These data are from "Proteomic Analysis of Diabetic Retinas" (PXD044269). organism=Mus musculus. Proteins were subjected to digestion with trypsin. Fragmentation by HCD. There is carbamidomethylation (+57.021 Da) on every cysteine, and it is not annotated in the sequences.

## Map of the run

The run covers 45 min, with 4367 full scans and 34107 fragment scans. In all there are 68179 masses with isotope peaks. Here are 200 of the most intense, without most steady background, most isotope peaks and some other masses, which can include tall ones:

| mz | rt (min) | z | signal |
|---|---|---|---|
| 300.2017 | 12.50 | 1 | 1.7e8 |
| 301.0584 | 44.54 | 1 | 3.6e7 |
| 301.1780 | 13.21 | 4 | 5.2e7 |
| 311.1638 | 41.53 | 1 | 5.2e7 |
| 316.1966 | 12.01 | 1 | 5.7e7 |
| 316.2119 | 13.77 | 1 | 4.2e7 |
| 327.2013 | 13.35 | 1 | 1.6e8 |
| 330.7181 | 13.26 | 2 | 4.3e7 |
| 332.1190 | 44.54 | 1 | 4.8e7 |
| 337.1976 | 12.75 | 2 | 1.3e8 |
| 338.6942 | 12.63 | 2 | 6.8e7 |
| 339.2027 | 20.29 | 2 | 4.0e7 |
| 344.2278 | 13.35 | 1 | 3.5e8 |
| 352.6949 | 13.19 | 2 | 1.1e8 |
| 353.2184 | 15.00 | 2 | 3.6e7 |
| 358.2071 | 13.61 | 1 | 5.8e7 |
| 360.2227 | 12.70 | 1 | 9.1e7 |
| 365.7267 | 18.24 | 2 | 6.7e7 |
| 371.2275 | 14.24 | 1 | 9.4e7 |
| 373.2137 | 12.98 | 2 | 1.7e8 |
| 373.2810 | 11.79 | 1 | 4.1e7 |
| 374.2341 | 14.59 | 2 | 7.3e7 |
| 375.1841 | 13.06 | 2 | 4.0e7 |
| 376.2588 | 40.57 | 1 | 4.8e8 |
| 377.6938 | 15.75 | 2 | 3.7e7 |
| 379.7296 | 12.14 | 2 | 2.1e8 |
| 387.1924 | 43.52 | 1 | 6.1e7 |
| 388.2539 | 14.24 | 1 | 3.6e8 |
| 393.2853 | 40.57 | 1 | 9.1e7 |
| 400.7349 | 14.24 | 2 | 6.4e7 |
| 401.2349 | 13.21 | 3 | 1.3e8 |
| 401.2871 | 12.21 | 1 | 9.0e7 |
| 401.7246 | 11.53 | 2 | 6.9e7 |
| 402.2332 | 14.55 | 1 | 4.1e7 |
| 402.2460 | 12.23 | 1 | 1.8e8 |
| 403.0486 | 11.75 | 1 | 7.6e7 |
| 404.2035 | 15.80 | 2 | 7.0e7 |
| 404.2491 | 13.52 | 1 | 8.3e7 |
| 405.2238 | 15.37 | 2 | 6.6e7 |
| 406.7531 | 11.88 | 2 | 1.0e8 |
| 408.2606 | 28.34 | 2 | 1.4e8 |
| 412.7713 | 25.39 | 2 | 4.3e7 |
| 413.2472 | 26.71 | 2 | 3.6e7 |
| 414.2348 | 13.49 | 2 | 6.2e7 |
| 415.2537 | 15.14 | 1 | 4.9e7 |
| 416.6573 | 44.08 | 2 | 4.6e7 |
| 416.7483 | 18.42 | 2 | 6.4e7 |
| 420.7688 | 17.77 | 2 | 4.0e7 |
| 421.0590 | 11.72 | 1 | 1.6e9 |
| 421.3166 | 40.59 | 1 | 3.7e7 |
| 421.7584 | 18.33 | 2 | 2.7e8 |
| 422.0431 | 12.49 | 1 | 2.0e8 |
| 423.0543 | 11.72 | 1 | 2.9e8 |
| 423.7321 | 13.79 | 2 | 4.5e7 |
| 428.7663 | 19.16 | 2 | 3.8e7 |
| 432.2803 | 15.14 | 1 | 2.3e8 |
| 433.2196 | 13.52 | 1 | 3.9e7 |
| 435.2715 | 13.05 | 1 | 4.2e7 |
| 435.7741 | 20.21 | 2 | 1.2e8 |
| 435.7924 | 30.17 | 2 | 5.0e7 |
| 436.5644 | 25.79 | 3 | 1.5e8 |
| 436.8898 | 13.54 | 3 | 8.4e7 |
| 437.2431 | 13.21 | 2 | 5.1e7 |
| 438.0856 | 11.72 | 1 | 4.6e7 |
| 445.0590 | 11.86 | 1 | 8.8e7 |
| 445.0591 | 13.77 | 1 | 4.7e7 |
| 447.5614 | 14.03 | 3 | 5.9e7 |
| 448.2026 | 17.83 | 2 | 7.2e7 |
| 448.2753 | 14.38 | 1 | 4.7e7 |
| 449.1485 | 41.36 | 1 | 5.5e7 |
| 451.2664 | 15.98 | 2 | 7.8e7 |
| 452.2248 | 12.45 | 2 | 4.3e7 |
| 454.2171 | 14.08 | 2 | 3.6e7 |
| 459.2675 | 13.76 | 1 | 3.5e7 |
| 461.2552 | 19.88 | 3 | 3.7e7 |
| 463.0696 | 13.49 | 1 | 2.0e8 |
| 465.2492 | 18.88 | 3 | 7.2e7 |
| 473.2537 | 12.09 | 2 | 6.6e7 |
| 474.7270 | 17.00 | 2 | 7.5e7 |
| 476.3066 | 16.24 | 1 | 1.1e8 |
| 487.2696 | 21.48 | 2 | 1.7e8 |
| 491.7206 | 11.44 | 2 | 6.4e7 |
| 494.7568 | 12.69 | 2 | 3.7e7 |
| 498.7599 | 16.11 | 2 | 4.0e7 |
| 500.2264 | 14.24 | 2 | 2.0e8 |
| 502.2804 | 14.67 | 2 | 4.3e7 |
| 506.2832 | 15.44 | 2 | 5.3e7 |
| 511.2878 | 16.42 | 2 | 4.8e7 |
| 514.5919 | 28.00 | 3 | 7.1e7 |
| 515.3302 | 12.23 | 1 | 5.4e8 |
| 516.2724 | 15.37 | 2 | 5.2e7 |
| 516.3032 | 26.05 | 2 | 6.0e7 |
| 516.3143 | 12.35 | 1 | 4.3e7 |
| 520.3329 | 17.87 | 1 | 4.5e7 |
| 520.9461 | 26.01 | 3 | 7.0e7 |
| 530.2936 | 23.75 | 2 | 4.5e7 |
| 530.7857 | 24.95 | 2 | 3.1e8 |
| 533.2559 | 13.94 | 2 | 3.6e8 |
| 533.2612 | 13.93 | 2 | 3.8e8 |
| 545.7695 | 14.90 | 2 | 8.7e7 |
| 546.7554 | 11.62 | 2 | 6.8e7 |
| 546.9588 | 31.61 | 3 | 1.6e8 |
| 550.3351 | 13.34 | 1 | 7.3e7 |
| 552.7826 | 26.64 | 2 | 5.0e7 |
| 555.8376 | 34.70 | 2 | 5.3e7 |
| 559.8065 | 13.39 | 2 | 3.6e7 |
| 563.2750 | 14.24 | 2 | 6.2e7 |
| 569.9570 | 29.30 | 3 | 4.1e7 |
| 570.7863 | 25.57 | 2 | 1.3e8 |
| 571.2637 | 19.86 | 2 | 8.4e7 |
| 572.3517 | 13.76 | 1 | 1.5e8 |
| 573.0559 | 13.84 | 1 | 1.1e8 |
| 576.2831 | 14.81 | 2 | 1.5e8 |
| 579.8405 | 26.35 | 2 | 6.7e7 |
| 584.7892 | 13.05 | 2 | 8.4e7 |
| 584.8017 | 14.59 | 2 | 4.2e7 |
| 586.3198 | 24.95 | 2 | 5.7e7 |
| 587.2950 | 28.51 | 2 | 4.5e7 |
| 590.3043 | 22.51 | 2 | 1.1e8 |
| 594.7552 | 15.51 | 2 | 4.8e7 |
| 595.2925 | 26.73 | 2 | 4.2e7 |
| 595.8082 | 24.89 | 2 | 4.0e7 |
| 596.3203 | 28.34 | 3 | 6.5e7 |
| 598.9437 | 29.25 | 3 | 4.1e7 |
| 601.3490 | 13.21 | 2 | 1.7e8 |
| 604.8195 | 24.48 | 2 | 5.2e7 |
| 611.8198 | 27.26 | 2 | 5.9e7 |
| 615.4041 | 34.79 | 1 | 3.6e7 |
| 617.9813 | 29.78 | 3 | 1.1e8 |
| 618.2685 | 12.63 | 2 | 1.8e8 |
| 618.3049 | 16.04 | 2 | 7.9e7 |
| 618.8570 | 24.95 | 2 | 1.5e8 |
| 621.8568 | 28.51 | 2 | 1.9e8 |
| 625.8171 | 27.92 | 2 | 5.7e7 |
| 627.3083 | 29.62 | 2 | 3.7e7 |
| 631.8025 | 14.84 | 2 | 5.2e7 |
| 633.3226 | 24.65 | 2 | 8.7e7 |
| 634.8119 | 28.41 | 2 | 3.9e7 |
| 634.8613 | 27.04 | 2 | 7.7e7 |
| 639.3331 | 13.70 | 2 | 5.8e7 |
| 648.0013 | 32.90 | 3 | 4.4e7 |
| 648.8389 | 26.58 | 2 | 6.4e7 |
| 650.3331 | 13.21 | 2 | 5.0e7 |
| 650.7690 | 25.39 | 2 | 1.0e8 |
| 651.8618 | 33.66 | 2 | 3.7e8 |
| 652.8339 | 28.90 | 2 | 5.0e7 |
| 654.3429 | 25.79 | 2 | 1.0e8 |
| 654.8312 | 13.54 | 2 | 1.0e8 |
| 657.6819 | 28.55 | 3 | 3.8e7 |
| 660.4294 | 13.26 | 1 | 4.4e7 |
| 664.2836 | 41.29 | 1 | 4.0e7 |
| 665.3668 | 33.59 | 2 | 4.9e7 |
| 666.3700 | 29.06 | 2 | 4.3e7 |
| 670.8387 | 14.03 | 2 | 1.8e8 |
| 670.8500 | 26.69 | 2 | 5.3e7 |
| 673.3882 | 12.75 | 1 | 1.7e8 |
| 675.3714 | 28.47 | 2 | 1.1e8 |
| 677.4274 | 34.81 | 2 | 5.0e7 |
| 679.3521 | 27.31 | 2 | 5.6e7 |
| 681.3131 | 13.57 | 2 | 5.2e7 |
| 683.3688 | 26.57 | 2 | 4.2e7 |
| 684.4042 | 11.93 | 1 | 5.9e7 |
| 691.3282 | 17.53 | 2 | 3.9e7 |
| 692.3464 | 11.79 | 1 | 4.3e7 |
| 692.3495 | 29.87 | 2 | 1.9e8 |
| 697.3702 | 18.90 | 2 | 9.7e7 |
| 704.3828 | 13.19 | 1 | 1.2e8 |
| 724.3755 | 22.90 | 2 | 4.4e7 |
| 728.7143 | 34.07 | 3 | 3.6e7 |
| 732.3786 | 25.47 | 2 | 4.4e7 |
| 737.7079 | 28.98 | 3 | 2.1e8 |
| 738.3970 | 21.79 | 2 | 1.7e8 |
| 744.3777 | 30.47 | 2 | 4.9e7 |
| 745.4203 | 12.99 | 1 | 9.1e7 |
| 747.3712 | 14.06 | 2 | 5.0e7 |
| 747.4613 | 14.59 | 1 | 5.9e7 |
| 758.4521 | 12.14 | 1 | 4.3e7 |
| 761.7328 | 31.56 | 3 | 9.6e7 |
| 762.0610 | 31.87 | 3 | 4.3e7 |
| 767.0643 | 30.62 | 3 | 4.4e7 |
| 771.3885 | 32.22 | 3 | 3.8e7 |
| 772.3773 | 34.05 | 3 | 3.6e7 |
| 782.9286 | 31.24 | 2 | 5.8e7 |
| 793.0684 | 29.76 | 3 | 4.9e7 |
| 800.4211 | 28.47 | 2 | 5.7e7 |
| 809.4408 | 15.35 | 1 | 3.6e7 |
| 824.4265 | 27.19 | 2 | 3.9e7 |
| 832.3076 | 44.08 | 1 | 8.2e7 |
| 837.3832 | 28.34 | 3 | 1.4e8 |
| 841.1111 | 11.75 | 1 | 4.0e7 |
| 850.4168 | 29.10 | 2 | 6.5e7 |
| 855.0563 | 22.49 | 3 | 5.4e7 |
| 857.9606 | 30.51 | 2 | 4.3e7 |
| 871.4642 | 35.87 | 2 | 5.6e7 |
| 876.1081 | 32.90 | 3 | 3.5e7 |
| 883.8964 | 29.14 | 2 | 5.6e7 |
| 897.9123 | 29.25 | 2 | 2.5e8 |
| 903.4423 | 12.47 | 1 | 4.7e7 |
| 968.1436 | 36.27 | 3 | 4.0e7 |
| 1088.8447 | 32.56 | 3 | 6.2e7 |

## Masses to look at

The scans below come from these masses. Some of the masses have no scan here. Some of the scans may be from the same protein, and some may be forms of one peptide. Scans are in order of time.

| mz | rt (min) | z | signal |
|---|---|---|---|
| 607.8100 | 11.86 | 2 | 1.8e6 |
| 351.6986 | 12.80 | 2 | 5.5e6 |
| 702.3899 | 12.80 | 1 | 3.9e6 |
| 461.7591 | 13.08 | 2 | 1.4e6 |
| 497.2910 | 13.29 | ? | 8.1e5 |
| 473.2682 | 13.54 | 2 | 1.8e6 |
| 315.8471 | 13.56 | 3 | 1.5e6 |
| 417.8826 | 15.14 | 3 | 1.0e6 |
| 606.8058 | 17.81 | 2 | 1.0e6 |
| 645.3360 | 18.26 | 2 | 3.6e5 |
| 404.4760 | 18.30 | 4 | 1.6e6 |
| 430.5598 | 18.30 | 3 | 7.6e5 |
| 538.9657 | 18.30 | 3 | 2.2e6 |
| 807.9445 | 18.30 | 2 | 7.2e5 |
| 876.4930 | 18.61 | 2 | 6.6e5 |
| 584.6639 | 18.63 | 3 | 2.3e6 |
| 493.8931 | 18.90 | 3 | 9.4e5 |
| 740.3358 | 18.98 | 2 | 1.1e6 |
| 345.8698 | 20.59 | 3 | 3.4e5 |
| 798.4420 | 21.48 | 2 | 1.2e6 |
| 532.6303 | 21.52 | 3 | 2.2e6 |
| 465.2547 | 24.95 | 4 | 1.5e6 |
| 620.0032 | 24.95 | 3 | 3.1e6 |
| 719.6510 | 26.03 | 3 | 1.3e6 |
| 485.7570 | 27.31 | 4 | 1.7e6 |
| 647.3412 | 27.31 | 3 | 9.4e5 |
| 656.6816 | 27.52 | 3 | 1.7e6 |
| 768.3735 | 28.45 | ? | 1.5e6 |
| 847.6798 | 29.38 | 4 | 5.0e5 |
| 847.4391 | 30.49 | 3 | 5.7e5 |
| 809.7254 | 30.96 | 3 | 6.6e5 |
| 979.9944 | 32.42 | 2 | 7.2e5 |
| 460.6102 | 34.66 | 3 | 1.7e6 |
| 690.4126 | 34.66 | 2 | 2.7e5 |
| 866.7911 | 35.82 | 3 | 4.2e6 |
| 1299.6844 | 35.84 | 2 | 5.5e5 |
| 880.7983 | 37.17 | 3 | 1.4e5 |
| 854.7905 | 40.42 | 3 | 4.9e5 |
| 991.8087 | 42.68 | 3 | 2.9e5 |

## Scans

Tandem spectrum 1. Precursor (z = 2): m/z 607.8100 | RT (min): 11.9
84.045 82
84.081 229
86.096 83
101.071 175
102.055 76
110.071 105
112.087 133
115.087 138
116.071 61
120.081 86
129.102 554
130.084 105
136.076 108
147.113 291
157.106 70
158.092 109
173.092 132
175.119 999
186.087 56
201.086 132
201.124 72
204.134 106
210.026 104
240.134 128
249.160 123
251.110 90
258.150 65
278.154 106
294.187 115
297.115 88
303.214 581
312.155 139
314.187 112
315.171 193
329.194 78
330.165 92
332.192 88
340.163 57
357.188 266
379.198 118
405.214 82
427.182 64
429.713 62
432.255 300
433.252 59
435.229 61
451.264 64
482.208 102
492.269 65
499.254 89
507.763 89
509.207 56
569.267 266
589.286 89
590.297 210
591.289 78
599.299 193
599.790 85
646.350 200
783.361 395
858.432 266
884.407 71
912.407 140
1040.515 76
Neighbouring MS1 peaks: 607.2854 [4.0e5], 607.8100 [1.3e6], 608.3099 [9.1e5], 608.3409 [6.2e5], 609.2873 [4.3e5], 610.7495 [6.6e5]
Assignment: AERPDVDEKR (almost certain, 99%)
Peak identities: Imm-E-H2O = 84.045, Imm-K-NH3 = 84.081, Imm-E = 102.055, Imm-R-NH3 = 112.087, y1-H2O = 157.106, y1-NH3 = 158.092, a2 = 173.092, y1 = 175.119, b2 = 201.086, y2 = 303.214, internal PDV = 312.155, a3 = 329.194, b3-NH3 = 340.163, b3 = 357.188, internal PDVD = 427.182, y3 = 432.255, y8-NH3++ = 499.254, y8++ = 507.763, b5 = 569.267, parent-NH3++ = 599.299, y5 = 646.350, b7 = 783.361, y7 = 858.432, a8 = 884.407, b8 = 912.407

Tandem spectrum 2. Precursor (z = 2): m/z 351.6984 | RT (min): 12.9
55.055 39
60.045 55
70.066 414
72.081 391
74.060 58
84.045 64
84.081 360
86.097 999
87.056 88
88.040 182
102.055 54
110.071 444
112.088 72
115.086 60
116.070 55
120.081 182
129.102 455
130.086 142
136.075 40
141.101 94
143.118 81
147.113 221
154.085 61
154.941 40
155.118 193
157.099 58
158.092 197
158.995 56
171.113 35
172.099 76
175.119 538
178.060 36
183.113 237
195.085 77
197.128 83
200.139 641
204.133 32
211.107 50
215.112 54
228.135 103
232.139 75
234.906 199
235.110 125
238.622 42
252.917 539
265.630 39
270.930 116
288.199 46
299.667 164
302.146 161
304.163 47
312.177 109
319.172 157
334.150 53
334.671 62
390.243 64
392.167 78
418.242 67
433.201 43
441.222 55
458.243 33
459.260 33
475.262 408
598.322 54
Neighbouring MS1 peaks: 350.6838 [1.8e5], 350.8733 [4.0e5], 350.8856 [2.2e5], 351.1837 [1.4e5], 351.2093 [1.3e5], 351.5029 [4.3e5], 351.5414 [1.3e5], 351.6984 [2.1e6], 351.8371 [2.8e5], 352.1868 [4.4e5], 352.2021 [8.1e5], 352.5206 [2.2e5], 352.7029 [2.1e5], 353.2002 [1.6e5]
Assignment: NLGVSGR (almost certain, 99%)
Peak identities: Imm-S = 60.045, Imm-V = 72.081, Imm-L/I = 86.097, a1 = 87.056, Imm-R-NH3 = 112.088, internal LG-CO = 143.118, y1-NH3 = 158.092, internal LG = 171.113, y1 = 175.119, a2 = 200.139, b2-NH3 = 211.107, y2-NH3 = 215.112, b2 = 228.135, y2 = 232.139, y3-NH3 = 302.146, y3 = 319.172, y4 = 418.242, y5 = 475.262

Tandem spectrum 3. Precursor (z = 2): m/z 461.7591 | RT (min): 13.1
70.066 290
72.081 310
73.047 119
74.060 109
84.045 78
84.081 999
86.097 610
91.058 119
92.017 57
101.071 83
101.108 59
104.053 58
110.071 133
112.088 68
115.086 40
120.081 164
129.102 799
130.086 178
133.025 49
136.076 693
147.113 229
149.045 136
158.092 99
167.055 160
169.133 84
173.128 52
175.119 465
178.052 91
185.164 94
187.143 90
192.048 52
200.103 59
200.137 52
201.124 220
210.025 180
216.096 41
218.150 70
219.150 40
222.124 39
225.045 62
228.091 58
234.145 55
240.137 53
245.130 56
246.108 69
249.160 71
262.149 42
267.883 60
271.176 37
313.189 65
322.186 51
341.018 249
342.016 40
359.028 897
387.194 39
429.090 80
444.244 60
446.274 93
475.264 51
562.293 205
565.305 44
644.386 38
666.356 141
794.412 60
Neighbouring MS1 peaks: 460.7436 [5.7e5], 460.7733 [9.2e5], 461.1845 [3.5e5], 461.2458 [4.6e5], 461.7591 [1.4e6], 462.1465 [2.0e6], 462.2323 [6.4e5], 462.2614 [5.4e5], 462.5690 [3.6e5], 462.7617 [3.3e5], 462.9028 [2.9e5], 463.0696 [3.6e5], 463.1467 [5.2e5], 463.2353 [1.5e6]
Assignment: KQTNYLR (almost certain, 99%)
Peak identities: Imm-T = 74.060, Imm-Q-NH3 = 84.045, Imm-K-NH3 = 84.081, Imm-L/I = 86.097, Imm-Q = 101.071, a1 = 101.108, Imm-R-NH3 = 112.088, Imm-Y = 136.076, y1-NH3 = 158.092, y1 = 175.119, b2-NH3 = 240.137, y2-NH3 = 271.176, y4 = 565.305, y5 = 666.356, y6 = 794.412

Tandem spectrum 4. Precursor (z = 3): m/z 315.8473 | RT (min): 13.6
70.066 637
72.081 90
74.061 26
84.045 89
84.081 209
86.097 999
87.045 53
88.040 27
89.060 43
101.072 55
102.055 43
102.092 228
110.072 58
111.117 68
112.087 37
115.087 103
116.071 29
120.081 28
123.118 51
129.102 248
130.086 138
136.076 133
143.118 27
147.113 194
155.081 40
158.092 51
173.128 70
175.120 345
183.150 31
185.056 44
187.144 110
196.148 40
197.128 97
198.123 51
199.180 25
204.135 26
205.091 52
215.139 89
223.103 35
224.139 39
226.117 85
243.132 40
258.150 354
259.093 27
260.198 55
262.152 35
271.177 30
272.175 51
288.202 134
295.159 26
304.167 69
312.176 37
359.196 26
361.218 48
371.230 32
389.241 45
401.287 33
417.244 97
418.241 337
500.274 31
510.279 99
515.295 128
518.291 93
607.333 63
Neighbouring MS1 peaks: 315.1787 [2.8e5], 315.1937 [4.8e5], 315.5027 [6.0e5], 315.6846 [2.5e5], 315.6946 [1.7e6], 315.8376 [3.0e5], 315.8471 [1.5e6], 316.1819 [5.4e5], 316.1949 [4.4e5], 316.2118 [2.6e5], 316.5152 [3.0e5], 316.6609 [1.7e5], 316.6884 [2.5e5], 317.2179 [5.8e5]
Assignment: LPQPPTHR (highly likely, 95%)
Peak identities: Imm-P = 70.066, Imm-T = 74.061, Imm-Q-NH3 = 84.045, Imm-L/I = 86.097, Imm-Q = 101.072, Imm-H = 110.072, Imm-R-NH3 = 112.087, y1-NH3 = 158.092, y1 = 175.120, a2 = 183.150, internal PQ-CO = 198.123, internal PQ = 226.117, y5++ = 304.167, y2 = 312.176, y6-H2O++ = 359.196, b4-H2O = 418.241, y4 = 510.279, b5-H2O = 515.295, y5 = 607.333

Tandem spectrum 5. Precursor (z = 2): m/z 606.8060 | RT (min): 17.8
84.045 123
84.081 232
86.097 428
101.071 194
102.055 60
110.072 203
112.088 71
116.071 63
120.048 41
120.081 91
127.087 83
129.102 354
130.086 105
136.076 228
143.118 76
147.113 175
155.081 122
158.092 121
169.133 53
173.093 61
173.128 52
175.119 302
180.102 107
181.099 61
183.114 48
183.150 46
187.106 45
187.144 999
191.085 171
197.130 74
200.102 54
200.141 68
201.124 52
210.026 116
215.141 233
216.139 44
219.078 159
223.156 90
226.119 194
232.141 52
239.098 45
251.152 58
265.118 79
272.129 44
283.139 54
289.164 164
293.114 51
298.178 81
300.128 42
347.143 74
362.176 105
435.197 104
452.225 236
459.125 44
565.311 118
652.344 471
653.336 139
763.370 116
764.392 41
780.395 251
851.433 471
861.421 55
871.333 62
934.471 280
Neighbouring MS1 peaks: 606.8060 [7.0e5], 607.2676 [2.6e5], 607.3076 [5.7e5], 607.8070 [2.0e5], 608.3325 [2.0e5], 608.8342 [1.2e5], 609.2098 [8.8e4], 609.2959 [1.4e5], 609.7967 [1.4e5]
Assignment: TLM[Oxidation]AQSIYGGR (almost certain, 99%)
Peak identities: Imm-Q-NH3 = 84.045, Imm-L/I = 86.097, Imm-Q = 101.071, Imm-R-NH3 = 112.088, Imm-Y = 136.076, y1-NH3 = 158.092, internal SI-CO = 173.128, y1 = 175.119, internal SI-H2O = 183.114, a2 = 187.144, internal M[Oxidation]A-CO = 191.085, b2-H2O = 197.130, internal AQ = 200.102, internal SI = 201.124, b2 = 215.141, internal M[Oxidation]A = 219.078, y2 = 232.141, y3 = 289.164, b3-CH4SO = 298.178, b3 = 362.176, y4-NH3 = 435.197, y4 = 452.225, y5 = 565.311, y6 = 652.344, y7-NH3 = 763.370, y7 = 780.395, y8 = 851.433, y9-CH4SO = 934.471

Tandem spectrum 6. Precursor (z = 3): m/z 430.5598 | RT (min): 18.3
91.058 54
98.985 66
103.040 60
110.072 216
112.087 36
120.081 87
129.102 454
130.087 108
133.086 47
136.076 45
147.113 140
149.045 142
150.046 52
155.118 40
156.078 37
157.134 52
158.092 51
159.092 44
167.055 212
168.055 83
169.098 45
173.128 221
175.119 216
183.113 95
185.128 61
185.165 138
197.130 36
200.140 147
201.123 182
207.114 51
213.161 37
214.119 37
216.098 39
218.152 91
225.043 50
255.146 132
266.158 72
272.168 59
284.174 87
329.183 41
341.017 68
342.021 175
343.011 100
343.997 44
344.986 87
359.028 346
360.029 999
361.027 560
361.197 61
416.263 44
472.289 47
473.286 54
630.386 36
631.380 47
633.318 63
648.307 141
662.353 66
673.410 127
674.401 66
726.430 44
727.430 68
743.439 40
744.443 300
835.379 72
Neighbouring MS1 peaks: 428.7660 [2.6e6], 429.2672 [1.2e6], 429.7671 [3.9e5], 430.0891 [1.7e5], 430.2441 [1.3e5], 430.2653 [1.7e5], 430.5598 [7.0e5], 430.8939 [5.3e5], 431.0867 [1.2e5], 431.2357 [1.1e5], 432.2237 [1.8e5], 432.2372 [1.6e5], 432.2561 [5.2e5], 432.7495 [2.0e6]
Assignment: VNLKYDSWHK (highly likely, 90%)
Peak identities: Imm-H = 110.072, y1-H2O = 129.102, y1-NH3 = 130.087, Imm-Y = 136.076, y1 = 147.113, Imm-W = 159.092, b2 = 214.119, y2 = 284.174, y6 = 835.379

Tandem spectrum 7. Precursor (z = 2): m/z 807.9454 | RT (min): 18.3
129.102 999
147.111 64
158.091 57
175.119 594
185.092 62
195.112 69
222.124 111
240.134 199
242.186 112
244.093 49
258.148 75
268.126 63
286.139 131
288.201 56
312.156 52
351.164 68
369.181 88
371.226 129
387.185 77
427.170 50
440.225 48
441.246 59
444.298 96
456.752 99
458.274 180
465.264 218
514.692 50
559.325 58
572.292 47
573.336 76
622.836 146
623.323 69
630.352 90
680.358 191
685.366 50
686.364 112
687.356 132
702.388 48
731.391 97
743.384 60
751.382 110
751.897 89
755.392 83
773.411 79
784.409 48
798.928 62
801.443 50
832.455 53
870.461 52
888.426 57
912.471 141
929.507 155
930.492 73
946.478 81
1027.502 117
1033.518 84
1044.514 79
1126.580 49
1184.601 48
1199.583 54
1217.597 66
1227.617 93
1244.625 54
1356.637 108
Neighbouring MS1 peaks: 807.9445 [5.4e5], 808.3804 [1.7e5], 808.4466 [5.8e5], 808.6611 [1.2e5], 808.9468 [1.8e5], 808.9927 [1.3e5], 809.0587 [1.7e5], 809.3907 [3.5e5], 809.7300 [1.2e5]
Assignment: IKETVDQVEELRR (almost certain, 99%)
Peak identities: y1-NH3 = 158.091, y1 = 175.119, b2 = 242.186, b3 = 371.226, y3 = 444.298, y7-NH3++ = 456.752, y7++ = 465.264, y4 = 573.336, y10++ = 622.836, y5-NH3 = 685.366, b6 = 686.364, y11++ = 687.356, y5 = 702.388, parent-H2O++ = 798.928, y6 = 801.443, y7-NH3 = 912.471, y7 = 929.507, y8-NH3 = 1027.502, y9-NH3 = 1126.580, y10-NH3 = 1227.617

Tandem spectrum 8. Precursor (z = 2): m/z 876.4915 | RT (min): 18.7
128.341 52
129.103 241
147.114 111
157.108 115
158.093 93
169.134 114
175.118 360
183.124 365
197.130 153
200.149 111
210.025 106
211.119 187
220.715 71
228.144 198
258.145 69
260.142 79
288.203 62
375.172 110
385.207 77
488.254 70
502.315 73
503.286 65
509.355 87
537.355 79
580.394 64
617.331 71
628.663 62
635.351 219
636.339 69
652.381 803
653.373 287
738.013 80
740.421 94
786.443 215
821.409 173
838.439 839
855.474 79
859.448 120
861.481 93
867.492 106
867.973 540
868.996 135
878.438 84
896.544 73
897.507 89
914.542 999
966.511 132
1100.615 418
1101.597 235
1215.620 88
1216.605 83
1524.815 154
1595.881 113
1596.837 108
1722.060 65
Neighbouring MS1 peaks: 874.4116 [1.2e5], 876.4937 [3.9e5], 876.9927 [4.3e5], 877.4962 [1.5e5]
Assignment: RAPVIDADKPVSSQLR (almost certain, 99%)
Peak identities: y1-H2O = 157.108, y1-NH3 = 158.093, internal PV-CO = 169.134, y1 = 175.118, internal PV = 197.130, a2 = 200.149, b2-NH3 = 211.119, b2 = 228.144, y2 = 288.203, y4 = 503.286, a5 = 509.355, b5 = 537.355, b6-NH3 = 635.351, b6 = 652.381, y7 = 786.443, b8-NH3 = 821.409, b8 = 838.439, parent-H2O++ = 867.492, parent-NH3++ = 867.973, y8-H2O = 896.544, y8-NH3 = 897.507, y8 = 914.542, y10 = 1100.615, y11 = 1215.620, y14 = 1524.815, y15 = 1595.881

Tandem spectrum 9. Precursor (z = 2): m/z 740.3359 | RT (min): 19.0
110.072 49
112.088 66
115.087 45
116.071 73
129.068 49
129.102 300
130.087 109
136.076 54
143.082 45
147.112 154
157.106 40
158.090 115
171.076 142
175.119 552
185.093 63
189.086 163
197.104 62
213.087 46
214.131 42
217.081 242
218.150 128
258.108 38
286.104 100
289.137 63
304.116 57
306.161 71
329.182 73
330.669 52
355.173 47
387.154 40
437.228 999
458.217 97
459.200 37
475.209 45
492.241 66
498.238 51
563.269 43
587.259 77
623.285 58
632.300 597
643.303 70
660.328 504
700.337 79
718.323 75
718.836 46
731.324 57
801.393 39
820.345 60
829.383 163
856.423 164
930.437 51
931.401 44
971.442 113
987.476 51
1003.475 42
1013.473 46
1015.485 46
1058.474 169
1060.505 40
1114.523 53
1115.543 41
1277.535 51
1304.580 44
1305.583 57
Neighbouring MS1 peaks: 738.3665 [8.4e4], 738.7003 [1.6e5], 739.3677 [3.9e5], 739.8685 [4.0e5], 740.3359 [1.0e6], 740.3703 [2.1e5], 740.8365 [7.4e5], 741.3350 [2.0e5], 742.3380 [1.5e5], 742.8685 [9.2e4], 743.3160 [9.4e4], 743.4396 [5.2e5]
Assignment: TDSTSDGRPAWMR (almost certain, 99%)
Peak identities: Imm-R-NH3 = 112.088, y1-NH3 = 158.090, y1 = 175.119, a2 = 189.086, internal GR = 214.131, b2 = 217.081, b3-H2O = 286.104, y2-NH3 = 289.137, b3 = 304.116, y2 = 306.161, b4-H2O = 387.154, y7++ = 437.228, b9++ = 459.200, y3-NH3 = 475.209, y3 = 492.241, y4 = 563.269, y11-H2O++ = 623.285, y11++ = 632.300, y5-NH3 = 643.303, y5 = 660.328, parent-H2O++ = 731.324, b8 = 820.345, y7-NH3 = 856.423, y8-NH3 = 971.442, y9-NH3 = 1058.474
Apparently also in the isolation window: RWDELETTTQAK, 2+, precursor 739.37. Ions: y1 = 147.112, y2 = 218.150, b3 = 458.217, b4 = 587.259, b5 = 700.337, b6 = 829.383, b7 = 930.437

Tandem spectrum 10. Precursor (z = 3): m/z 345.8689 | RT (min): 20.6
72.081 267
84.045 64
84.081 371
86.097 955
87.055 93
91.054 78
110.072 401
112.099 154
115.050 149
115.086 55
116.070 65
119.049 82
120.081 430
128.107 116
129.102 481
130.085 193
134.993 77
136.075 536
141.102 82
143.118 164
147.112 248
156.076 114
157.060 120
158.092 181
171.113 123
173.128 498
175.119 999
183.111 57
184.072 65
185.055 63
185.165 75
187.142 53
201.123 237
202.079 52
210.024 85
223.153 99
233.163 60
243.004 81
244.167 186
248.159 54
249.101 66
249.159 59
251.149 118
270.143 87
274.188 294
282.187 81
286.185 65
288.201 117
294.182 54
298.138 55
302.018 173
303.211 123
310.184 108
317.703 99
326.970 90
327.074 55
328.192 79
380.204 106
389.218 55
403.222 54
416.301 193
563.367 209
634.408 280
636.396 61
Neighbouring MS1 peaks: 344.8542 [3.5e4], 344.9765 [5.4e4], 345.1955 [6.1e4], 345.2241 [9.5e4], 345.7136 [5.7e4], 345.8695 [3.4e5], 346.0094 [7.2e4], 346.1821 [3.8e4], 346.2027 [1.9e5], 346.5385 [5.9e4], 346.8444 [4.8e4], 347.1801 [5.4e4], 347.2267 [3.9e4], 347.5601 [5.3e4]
Assignment: SNSLAFIKR (almost certain, 98%)
Peak identities: Imm-K-NH3 = 84.081, Imm-L/I = 86.097, Imm-N = 87.055, Imm-F = 120.081, y1-NH3 = 158.092, y1 = 175.119, b2-H2O = 184.072, b2-NH3 = 185.055, b2 = 202.079, y4++ = 282.187, y2-NH3 = 286.185, y2 = 303.211, y5++ = 317.703, y3 = 416.301, y4 = 563.367, y5 = 634.408

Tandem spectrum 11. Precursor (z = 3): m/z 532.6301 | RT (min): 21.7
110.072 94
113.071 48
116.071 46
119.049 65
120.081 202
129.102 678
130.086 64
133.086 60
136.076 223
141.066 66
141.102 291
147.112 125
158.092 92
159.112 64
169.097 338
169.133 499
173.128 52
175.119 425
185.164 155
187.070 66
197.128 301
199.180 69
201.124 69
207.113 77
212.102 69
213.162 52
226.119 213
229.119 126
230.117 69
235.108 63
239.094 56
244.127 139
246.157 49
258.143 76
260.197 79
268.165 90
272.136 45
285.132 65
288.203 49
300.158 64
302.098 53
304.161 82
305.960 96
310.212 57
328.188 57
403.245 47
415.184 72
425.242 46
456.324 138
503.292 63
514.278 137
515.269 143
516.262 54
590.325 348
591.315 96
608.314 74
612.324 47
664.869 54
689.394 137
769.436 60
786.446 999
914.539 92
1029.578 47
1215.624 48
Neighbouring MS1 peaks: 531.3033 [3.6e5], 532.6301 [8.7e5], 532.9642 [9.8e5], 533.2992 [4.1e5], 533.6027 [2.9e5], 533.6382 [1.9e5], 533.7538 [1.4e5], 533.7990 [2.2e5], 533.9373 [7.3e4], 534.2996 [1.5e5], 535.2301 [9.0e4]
Against scan 8, this peptide measures about 156.10 Da lighter. The peaks in common include that scan's y1, y2, y4, y7, y8 and y11.
Assignment: APVIDADKPVSSQLR (almost certain, 99%)
Peak identities: a2 = 141.102, y1-NH3 = 158.092, b2 = 169.097, y1 = 175.119, b3 = 268.165, y2 = 288.203, internal DAD = 302.098, internal PVI = 310.212, internal VID = 328.188, internal IDAD = 415.184, internal PVID = 425.242, y4 = 503.292, y5 = 590.325, y11++ = 608.314, y6 = 689.394, y7 = 786.446, y8 = 914.539, y11 = 1215.624

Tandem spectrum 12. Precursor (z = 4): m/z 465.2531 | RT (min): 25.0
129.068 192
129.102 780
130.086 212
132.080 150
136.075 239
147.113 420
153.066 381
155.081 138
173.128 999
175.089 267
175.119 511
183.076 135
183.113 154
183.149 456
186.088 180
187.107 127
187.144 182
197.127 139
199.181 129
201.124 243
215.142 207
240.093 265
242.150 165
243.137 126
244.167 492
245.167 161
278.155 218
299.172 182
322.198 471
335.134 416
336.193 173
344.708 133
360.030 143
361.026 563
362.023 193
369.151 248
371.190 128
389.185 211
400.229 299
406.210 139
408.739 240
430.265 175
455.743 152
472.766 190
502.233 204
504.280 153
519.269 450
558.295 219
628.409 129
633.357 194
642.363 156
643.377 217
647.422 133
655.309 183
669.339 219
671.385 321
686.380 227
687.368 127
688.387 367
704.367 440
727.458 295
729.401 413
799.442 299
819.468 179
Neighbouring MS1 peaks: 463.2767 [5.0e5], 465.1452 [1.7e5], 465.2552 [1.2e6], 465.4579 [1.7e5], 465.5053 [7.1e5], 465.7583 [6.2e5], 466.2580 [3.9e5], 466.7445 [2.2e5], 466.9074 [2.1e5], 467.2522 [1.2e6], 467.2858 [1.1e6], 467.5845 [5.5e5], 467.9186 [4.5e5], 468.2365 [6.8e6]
Assignment: RKDSAIQQQVANLQMK (almost certain, 99%)
Peak identities: y1-H2O = 129.102, y1-NH3 = 130.086, y1 = 147.113, y2 = 278.155, internal QVA = 299.172, b6++ = 336.193, y3-NH3 = 389.185, b3 = 400.229, y3 = 406.210, b8-NH3++ = 455.743, b9-H2O++ = 519.269, b5 = 558.295, b6 = 671.385, y12++ = 686.380, y6 = 704.367, b7 = 799.442

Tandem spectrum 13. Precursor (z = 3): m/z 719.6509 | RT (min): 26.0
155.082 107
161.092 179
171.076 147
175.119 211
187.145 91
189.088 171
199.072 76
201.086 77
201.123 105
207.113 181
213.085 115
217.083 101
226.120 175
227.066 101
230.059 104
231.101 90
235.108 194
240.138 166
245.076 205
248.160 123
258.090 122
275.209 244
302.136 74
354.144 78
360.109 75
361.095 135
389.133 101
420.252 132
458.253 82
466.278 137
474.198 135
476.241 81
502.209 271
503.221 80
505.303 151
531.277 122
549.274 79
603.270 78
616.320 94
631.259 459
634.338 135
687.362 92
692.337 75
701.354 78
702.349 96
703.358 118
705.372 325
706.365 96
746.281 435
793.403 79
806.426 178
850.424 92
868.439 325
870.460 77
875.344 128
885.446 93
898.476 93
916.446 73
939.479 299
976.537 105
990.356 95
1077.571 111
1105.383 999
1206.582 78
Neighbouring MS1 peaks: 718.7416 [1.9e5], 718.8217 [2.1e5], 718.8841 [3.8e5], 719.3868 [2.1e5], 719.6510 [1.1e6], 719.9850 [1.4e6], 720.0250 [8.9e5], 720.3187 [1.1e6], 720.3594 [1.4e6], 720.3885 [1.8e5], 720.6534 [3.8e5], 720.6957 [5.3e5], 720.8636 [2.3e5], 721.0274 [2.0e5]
Assignment: M[Oxidation]QMLED[Dehydrated]EDDLAYAETEKK (less likely, 15%); else M[Oxidation]QMLEDED[Dehydrated]DLAYAETEKK (less likely, 10%); else M[Oxidation]QMLEDEDD[Dehydrated]LAYAETEKK (less likely, 10%); else M[Oxidation]QMLE[Dehydrated]DEDDLAYAETEKK (less likely, 10%); else something else (about even, 55%)
These differ only in where the modification sits.
Peak identities for the leading candidate: internal ED[Dehydrated]-CO = 199.072, internal AE = 201.086, internal AY-CO = 207.113, internal ED-CO = 217.083, internal ED[Dehydrated] = 227.066, internal AY = 235.108, internal ED = 245.076, b2-H2O = 258.090, y2 = 275.209, internal AET = 302.136, b3-H2O = 389.133, b4-H2O = 502.209, y4 = 505.303, y5-H2O = 616.320, b5-H2O = 631.259, y5 = 634.338, y6-H2O = 687.362, y6 = 705.372, b6 = 746.281, y7-H2O = 850.424, y7 = 868.439, b7 = 875.344, y8 = 939.479, b8 = 990.356, b9 = 1105.383

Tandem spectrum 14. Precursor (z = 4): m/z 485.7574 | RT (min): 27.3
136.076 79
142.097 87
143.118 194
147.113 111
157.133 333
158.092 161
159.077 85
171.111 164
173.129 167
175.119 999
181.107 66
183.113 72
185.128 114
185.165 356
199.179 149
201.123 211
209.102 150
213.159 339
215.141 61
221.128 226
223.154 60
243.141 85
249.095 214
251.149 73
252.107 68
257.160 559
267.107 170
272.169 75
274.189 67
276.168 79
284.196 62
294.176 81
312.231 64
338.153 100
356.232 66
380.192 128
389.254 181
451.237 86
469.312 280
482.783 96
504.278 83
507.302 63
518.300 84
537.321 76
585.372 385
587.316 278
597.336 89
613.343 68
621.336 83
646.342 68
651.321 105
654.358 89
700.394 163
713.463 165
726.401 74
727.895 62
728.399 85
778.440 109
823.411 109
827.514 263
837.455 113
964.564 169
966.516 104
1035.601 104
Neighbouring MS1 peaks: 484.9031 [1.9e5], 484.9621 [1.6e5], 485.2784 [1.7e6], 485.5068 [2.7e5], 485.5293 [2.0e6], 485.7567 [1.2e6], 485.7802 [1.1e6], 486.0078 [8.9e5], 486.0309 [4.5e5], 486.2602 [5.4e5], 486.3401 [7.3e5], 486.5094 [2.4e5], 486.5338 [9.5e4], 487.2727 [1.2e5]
Assignment: ALEHAFKLEHIM[Oxidation]DLTR (highly likely, 90%)
Peak identities: a2 = 157.133, y1-NH3 = 158.092, y1 = 175.119, b2 = 185.128, y2 = 276.168, internal LEH = 380.192, y3 = 389.254, b4 = 451.237, y4 = 504.278, internal FKLE = 518.300, y5-CH4SO = 587.316, y5 = 651.321

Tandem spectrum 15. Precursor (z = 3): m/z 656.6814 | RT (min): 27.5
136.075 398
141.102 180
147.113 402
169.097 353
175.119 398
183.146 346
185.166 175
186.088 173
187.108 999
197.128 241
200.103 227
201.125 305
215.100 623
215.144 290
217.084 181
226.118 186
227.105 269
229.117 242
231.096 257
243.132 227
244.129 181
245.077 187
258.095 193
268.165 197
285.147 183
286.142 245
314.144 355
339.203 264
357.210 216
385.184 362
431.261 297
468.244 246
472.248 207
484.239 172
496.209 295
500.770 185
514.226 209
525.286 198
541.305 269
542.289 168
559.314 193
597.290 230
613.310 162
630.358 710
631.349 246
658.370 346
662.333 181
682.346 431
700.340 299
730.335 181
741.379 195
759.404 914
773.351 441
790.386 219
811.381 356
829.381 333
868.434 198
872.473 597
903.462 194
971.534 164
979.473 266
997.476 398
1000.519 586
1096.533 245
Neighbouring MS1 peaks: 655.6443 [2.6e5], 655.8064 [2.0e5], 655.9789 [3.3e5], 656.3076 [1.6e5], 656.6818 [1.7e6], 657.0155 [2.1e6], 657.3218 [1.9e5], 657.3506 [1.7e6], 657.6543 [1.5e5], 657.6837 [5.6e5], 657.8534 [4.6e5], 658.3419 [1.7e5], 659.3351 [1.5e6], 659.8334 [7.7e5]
Assignment: EDLDKVEPAVIEAQNAVK (almost certain, 99%)
Peak identities: y1 = 147.113, a2 = 217.084, b2 = 245.077, internal PAV = 268.165, internal AQN = 314.144, internal LDK = 357.210, y4 = 431.261, y5-NH3 = 542.289, y5 = 559.314, y6 = 630.358, b6-H2O = 682.346, b6 = 700.340, y7-H2O = 741.379, y7 = 759.404, b7-H2O = 811.381, b7 = 829.381, y8 = 872.473, y9 = 971.534, b9-H2O = 979.473, b9 = 997.476, b10 = 1096.533

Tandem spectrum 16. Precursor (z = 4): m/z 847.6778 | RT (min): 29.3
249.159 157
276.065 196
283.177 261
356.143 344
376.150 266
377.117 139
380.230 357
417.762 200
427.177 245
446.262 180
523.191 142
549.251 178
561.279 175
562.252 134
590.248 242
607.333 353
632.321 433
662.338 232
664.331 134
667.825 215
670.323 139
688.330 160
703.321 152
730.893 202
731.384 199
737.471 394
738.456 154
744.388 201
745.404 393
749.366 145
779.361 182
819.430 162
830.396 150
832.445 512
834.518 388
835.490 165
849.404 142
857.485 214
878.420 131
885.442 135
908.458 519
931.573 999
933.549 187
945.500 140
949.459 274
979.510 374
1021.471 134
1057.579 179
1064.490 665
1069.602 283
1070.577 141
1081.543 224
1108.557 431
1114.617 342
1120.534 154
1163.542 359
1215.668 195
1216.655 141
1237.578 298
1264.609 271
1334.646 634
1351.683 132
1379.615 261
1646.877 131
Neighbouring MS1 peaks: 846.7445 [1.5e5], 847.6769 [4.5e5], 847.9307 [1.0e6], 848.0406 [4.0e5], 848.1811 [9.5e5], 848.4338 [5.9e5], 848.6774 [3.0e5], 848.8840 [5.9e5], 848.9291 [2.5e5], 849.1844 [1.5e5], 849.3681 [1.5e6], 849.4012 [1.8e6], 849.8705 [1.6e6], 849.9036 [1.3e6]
Assignment: M[Oxidation]DLEKPNYIVPDYM[Oxidation]PVVYDKLPQPPTHR (about even, 60%); else something else (about even, 40%)
Peak identities: b3 = 376.150, y5 = 607.333, y7 = 832.445, b9 = 1120.534, y14 = 1646.877

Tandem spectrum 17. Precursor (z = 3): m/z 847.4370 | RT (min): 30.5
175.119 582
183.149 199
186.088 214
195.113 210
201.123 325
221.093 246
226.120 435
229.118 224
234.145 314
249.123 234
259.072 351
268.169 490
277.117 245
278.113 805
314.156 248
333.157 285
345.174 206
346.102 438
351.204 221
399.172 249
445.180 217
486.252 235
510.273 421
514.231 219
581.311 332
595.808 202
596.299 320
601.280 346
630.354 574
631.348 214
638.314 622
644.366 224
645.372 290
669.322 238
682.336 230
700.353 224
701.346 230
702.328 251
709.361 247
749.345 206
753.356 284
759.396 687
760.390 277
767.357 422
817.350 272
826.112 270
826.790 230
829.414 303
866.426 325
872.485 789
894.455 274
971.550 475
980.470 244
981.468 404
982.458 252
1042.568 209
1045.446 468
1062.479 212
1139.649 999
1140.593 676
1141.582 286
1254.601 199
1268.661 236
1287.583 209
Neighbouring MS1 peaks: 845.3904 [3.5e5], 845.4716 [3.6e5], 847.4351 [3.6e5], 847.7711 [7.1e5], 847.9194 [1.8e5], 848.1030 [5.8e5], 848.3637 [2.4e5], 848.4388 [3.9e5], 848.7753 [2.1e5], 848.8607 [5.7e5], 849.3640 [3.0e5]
Relative to scan 15, the neutral mass is about 572.27 Da heavier. Shared peaks include scan 15's y6, y7, y8 and y9. Shifted by that mass: that scan's b2 to 817.350 (b7 here).
Assignment: [Gln->pyro-Glu]-QM[Oxidation]SVKEDLDKVEPAVIEAQNAVK (almost certain, 99%)
Peak identities: b2 = 259.072, b3 = 346.102, b4 = 445.180, internal KEDL = 486.252, b9-H2O++ = 514.231, y6 = 630.354, b6-CH4SO = 638.314, y7 = 759.396, b7 = 817.350, b8-CH4SO = 866.426, y8 = 872.485, y9 = 971.550, b9 = 1045.446, y11 = 1139.649, b11-H2O = 1254.601, y12 = 1268.661

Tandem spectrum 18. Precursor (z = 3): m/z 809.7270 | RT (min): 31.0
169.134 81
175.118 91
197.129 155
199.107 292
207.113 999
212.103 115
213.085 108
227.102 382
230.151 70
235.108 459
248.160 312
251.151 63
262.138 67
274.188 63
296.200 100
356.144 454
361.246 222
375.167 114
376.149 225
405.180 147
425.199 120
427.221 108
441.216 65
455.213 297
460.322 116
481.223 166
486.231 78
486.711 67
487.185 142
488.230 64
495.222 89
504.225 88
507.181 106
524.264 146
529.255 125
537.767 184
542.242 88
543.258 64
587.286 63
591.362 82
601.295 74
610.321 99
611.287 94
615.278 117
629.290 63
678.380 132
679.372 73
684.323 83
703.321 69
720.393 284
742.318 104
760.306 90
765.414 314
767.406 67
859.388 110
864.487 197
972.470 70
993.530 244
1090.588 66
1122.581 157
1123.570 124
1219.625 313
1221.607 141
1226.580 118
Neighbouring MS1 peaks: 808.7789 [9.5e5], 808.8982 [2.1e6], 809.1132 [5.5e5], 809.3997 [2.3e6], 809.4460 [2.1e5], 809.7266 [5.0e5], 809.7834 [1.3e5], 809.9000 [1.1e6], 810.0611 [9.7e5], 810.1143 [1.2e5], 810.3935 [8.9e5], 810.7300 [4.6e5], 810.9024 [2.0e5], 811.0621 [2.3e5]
Assignment: M[Oxidation]DLE[Dehydrated]KPNYIVPDYMPVVYDK (less likely, 35%); else M[Oxidation]D[Dehydrated]LEKPNYIVPDYMPVVYDK (less likely, 5%); else something else (about even, 60%)
These differ only in where the modification sits.
Peak identities for the leading candidate: y2 = 262.138, b3 = 376.149, b7-NH3++ = 405.180, y3 = 425.199, b8-NH3++ = 486.711, b4 = 487.185, b8++ = 495.222, y4 = 524.264, b9-NH3++ = 543.258, a5 = 587.286, b10++ = 601.295, b5 = 615.278, y6 = 720.393, y10 = 1226.580

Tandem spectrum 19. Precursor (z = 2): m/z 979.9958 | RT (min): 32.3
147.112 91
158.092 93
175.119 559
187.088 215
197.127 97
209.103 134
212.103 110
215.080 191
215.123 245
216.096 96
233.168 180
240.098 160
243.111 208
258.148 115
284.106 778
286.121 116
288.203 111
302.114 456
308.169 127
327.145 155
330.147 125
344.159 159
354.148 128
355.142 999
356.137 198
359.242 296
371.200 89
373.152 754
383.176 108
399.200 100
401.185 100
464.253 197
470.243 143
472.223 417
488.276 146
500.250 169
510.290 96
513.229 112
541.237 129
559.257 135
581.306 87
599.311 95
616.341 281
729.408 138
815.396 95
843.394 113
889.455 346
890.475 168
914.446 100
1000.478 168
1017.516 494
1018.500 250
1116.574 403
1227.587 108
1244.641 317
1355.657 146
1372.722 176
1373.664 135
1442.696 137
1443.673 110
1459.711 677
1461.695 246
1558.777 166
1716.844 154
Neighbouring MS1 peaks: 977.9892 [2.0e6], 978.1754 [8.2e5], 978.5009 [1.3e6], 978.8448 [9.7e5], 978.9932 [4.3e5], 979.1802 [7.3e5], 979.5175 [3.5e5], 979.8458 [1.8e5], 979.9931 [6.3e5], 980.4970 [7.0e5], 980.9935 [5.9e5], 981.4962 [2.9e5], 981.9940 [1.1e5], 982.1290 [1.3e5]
Assignment: M[Oxidation]LS[Dehydrated]AVSQQVQCIQEALR (about even, 55%); else something else (about even, 45%)
Peak identities: y1-NH3 = 158.092, y1 = 175.119, b2-CH4SO = 197.127, y2 = 288.203, b3 = 330.147, internal SQQ = 344.159, y3 = 359.242, b4-H2O = 383.176, b4 = 401.185, y4 = 488.276, b5 = 500.250, y5-NH3 = 599.311, y5 = 616.341, b8 = 843.394, y7 = 889.455, y8-NH3 = 1000.478, y8 = 1017.516, y9 = 1116.574, y10 = 1244.641, y11-NH3 = 1355.657, y11 = 1372.722, y12-NH3 = 1442.696, y12 = 1459.711, y13 = 1558.777

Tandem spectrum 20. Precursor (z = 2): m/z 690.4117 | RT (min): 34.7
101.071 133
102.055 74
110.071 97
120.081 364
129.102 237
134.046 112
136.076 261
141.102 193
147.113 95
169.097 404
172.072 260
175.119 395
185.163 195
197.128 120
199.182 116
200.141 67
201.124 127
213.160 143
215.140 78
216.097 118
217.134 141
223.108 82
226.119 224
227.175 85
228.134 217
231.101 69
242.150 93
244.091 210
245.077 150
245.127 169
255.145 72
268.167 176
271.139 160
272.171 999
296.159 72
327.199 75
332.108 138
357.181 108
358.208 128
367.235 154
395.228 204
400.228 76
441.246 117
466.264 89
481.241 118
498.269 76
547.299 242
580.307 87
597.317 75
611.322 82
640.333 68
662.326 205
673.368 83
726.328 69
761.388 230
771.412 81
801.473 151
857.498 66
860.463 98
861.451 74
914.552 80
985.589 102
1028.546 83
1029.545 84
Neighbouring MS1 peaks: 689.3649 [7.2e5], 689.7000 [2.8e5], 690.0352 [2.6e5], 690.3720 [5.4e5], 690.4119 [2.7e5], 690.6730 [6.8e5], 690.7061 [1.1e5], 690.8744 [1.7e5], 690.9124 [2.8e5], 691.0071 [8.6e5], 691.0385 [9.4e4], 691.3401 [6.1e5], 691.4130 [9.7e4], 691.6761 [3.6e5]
Assignment: [Gln->pyro-Glu]-QALVAIFTHLRK (highly likely, 90%)
Peak identities: Imm-Q = 101.071, Imm-H = 110.071, Imm-F = 120.081, y1-H2O = 129.102, y1 = 147.113, a3 = 268.167, b3 = 296.159, a4 = 367.235, b4 = 395.228, b5 = 466.264, y6 = 801.473, y7 = 914.552, y8 = 985.589

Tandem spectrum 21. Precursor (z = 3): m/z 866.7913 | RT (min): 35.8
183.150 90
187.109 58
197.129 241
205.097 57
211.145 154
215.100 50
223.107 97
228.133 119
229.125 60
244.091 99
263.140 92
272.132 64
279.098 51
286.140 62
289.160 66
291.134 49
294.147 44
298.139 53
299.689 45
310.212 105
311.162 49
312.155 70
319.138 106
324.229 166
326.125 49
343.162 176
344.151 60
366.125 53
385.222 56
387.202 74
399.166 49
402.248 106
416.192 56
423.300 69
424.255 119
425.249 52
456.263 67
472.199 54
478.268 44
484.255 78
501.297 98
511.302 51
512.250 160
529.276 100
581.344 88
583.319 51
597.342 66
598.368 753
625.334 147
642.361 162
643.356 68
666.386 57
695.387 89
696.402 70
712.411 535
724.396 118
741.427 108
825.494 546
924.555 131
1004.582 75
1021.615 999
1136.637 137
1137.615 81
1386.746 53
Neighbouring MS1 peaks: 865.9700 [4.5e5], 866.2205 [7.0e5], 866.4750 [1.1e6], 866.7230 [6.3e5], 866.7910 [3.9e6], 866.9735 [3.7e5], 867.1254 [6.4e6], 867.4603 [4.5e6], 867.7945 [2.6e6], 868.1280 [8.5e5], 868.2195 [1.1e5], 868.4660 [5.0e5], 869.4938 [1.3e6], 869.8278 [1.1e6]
Assignment: FGNPLLVQDVESYDPVLNPVLNR (almost certain, 99%)
Peak identities: internal PL-CO = 183.150, internal DV-CO = 187.109, internal PV = 197.129, b2 = 205.097, internal PL = 211.145, internal DV = 215.100, internal VQ = 228.133, internal QD = 244.091, y2-NH3 = 272.132, internal YD = 279.098, y2 = 289.160, y5++ = 299.689, internal PVL = 310.212, internal DPV = 312.155, b3 = 319.138, internal PLL = 324.229, internal VQD = 343.162, y3-NH3 = 385.222, b4-NH3 = 399.166, y3 = 402.248, b4 = 416.192, internal PVLN = 424.255, y9++ = 511.302, b5-NH3 = 512.250, b5 = 529.276, y5-NH3 = 581.344, y5 = 598.368, b6-NH3 = 625.334, b6 = 642.361, internal PLLVQD = 666.386, y6-NH3 = 695.387, y6 = 712.411, b7-NH3 = 724.396, b7 = 741.427, y7 = 825.494, y8 = 924.555, y9-NH3 = 1004.582, y9 = 1021.615, y10 = 1136.637, y12 = 1386.746

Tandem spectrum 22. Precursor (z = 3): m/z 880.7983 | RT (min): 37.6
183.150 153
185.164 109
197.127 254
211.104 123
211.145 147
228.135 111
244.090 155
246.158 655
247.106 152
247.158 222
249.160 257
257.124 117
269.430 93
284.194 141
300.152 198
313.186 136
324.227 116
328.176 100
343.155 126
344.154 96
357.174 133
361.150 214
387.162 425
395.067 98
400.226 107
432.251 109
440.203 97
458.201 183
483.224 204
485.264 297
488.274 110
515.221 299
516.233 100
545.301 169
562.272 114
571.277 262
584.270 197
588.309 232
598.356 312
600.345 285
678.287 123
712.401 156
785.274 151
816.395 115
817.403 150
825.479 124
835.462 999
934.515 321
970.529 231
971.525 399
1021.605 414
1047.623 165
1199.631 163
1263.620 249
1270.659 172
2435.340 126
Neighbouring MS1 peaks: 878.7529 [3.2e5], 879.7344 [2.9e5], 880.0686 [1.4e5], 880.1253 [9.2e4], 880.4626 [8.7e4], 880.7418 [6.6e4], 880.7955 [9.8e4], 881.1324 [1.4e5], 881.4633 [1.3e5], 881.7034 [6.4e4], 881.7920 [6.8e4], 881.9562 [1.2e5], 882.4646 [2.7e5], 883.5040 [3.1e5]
Assignment: [Acetyl]-FGNPLLVQDVESYDPVLNPVLNR (about even, 40%); else something else (about even, 60%)
Peak identities: b2 = 247.106, b3 = 361.150, b4 = 458.201, b5 = 571.277, y5 = 598.356, y6 = 712.401, y7 = 825.479, y9 = 1021.605

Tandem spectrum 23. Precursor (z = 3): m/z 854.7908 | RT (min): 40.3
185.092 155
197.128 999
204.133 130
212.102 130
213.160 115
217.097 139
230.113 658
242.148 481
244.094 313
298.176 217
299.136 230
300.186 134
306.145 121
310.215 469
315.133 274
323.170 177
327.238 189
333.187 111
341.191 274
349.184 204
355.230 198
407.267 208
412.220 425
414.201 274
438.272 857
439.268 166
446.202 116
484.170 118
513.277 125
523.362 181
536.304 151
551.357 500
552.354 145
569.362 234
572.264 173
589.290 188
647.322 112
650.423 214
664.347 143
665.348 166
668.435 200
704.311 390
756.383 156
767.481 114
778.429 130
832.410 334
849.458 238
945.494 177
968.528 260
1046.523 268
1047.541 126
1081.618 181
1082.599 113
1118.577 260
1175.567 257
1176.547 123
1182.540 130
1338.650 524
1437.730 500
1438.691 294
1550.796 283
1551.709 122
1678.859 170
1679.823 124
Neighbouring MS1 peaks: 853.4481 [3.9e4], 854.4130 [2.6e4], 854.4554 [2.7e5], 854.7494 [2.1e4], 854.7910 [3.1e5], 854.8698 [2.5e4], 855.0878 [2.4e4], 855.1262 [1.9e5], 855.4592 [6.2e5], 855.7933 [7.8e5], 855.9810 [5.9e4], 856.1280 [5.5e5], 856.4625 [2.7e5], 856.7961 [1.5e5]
Assignment: NEAVVKDVLLVAQGEM[Oxidation]ALEEFLK as its M+1 isotope (almost certain, 99%)
Peak identities: y3++ = 204.133, b2 = 244.094, b3 = 315.133, y3 = 407.267, b4 = 414.201, y4 = 536.304, y5 = 665.348, b7 = 756.383, y6 = 778.429, y7 = 849.458, b9 = 968.528, b10 = 1081.618

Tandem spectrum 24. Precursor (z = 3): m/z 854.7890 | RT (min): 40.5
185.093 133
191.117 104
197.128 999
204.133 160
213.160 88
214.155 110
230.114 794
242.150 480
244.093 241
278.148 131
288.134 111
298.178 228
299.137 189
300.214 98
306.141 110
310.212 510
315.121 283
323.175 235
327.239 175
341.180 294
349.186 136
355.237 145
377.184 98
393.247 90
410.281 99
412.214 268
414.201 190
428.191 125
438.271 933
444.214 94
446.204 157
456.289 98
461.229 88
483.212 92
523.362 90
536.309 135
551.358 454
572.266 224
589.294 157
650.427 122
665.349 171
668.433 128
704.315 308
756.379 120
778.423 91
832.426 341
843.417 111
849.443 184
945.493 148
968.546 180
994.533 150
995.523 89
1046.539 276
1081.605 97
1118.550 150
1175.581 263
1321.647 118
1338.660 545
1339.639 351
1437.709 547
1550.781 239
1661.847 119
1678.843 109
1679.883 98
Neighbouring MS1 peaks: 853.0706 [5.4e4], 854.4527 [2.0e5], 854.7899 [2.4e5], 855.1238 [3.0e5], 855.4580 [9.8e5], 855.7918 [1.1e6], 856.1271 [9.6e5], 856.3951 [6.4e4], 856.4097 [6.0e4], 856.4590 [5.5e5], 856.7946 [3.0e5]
Assignment: NEAVVKDVLLVAQGEM[Oxidation]ALEEFLK as its M+1 isotope (more likely than not, 65%); else something else (less likely, 35%)
Peak identities: y3++ = 204.133, b2 = 244.093, b4 = 414.201, y4 = 536.309, y5 = 665.349, b7 = 756.379, y6 = 778.423, b9 = 968.546, b10 = 1081.605

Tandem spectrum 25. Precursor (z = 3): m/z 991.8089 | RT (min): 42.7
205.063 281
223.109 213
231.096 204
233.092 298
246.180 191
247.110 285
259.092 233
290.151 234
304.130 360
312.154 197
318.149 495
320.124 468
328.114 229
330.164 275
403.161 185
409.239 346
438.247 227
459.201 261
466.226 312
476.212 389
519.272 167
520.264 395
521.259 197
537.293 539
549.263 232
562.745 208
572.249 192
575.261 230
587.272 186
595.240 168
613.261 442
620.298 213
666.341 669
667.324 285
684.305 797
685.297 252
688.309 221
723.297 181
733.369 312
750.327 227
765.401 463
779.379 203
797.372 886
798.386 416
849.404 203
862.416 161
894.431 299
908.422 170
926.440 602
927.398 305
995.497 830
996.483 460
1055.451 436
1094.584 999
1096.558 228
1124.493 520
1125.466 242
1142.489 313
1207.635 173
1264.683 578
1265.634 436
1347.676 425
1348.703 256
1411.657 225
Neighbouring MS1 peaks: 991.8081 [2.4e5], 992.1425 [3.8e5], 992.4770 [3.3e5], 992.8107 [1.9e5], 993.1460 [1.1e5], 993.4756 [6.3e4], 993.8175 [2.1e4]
Assignment: M[Oxidation]PDGPVALEESYSAVM[Oxidation]GIVTEVEQYVK (almost certain, 99%)
Peak identities: internal M[Oxidation]G = 205.063, internal TE = 231.096, y2 = 246.180, internal VM[Oxidation] = 247.110, internal EE = 259.092, internal VM[Oxidation]G = 304.130, internal VTE-H2O = 312.154, internal AVM[Oxidation] = 318.149, internal VTE = 330.164, y3 = 409.239, internal PDGPV = 466.226, y4-NH3 = 520.264, y4 = 537.293, b6-CH4SO = 549.263, b6-H2O = 595.240, b6 = 613.261, b7-CH4SO = 620.298, y5 = 666.341, b7 = 684.305, y6 = 765.401, b8-H2O = 779.379, b8 = 797.372, b9-H2O = 908.422, b9 = 926.440, y8 = 995.497, b10 = 1055.451, y9 = 1094.584, b11-H2O = 1124.493, b11 = 1142.489, y10 = 1207.635, y11 = 1264.683

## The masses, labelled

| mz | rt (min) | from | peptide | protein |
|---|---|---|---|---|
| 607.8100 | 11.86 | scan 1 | AERPDVDEKR | Dync1h1 |
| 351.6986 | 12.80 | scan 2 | NLGVSGR | Dync1h1 |
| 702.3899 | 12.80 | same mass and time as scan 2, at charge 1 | NLGVSGR | Dync1h1 |
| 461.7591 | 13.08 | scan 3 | KQTNYLR | Dync1h1 |
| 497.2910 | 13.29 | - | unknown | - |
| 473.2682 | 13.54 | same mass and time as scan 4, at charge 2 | LPQPPTHR | Dync1h1 |
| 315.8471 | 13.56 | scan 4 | LPQPPTHR | Dync1h1 |
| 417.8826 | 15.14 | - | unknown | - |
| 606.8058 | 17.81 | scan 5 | TLM[Oxidation]AQSIYGGR | Dync1h1 |
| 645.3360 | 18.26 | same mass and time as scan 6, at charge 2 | VNLKYDSWHK | Dync1h1 |
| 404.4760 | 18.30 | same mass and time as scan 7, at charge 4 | IKETVDQVEELRR | Dync1h1 |
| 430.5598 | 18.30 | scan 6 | VNLKYDSWHK | Dync1h1 |
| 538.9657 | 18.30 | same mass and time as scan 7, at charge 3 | IKETVDQVEELRR | Dync1h1 |
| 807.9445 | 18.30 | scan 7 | IKETVDQVEELRR | Dync1h1 |
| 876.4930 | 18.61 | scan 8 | RAPVIDADKPVSSQLR | Dync1h1 |
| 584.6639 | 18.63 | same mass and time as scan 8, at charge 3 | RAPVIDADKPVSSQLR | Dync1h1 |
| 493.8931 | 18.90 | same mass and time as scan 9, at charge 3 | TDSTSDGRPAWMR | Dync1h1 |
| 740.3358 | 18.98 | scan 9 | TDSTSDGRPAWMR | Dync1h1 |
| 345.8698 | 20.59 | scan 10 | SNSLAFIKR | Dync1h1 |
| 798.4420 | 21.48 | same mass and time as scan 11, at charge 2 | APVIDADKPVSSQLR | Dync1h1 |
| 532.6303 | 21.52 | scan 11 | APVIDADKPVSSQLR | Dync1h1 |
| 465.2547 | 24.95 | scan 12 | RKDSAIQQQVANLQMK | Dync1h1 |
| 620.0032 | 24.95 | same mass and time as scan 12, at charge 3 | RKDSAIQQQVANLQMK | Dync1h1 |
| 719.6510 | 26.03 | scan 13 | M[Oxidation]QMLED[Dehydrated]EDDLAYAETEKK (only a guess) | Dync1h1, if the peptide is right |
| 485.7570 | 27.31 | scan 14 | ALEHAFKLEHIM[Oxidation]DLTR | Dync1h1 |
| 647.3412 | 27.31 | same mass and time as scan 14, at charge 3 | ALEHAFKLEHIM[Oxidation]DLTR | Dync1h1 |
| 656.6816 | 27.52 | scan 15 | EDLDKVEPAVIEAQNAVK | Dync1h1 |
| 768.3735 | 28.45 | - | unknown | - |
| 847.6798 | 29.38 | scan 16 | M[Oxidation]DLEKPNYIVPDYM[Oxidation]PVVYDKLPQPPTHR (uncertain) | Dync1h1, if the peptide is right |
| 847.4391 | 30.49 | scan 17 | [Gln->pyro-Glu]-QM[Oxidation]SVKEDLDKVEPAVIEAQNAVK | Dync1h1 |
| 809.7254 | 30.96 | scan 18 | M[Oxidation]DLE[Dehydrated]KPNYIVPDYMPVVYDK (only a guess) | Dync1h1, if the peptide is right |
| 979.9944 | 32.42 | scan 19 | M[Oxidation]LS[Dehydrated]AVSQQVQCIQEALR (uncertain) | Dync1h1, if the peptide is right |
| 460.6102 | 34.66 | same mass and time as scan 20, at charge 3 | [Gln->pyro-Glu]-QALVAIFTHLRK | Dync1h1 |
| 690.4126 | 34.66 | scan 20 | [Gln->pyro-Glu]-QALVAIFTHLRK | Dync1h1 |
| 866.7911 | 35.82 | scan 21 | FGNPLLVQDVESYDPVLNPVLNR | Dync1h1 |
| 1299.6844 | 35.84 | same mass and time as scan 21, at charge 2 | FGNPLLVQDVESYDPVLNPVLNR | Dync1h1 |
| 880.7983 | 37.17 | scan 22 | [Acetyl]-FGNPLLVQDVESYDPVLNPVLNR (only a guess) | Dync1h1, if the peptide is right |
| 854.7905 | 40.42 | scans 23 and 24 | NEAVVKDVLLVAQGEM[Oxidation]ALEEFLK as its M+1 isotope | Dync1h1 |
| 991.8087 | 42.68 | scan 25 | M[Oxidation]PDGPVALEESYSAVM[Oxidation]GIVTEVEQYVK | Dync1h1 |

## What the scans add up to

- Scans 1, 2, 3, 4, 5, 6, 7, 8, 9, 10, 11, 12, 14, 15, 17, 20, 21, 23 and 25: 19 peptides of Cytoplasmic dynein 1 heavy chain 1 (Dync1h1, Q9JHU4). These scans cover residues 111-134, 353-364, 708-714, 1024-1050, 1114-1123, 1225-1240, 1440-1462, 2434-2449, 3131-3138, 3206-3218, 3273-3295, 3627-3649, 3717-3726, 4243-4253, 4364-4376 and 4441-4447 of its 4644 residues. Scans 13, 16, 18, 19, 22 and 24 may belong here too.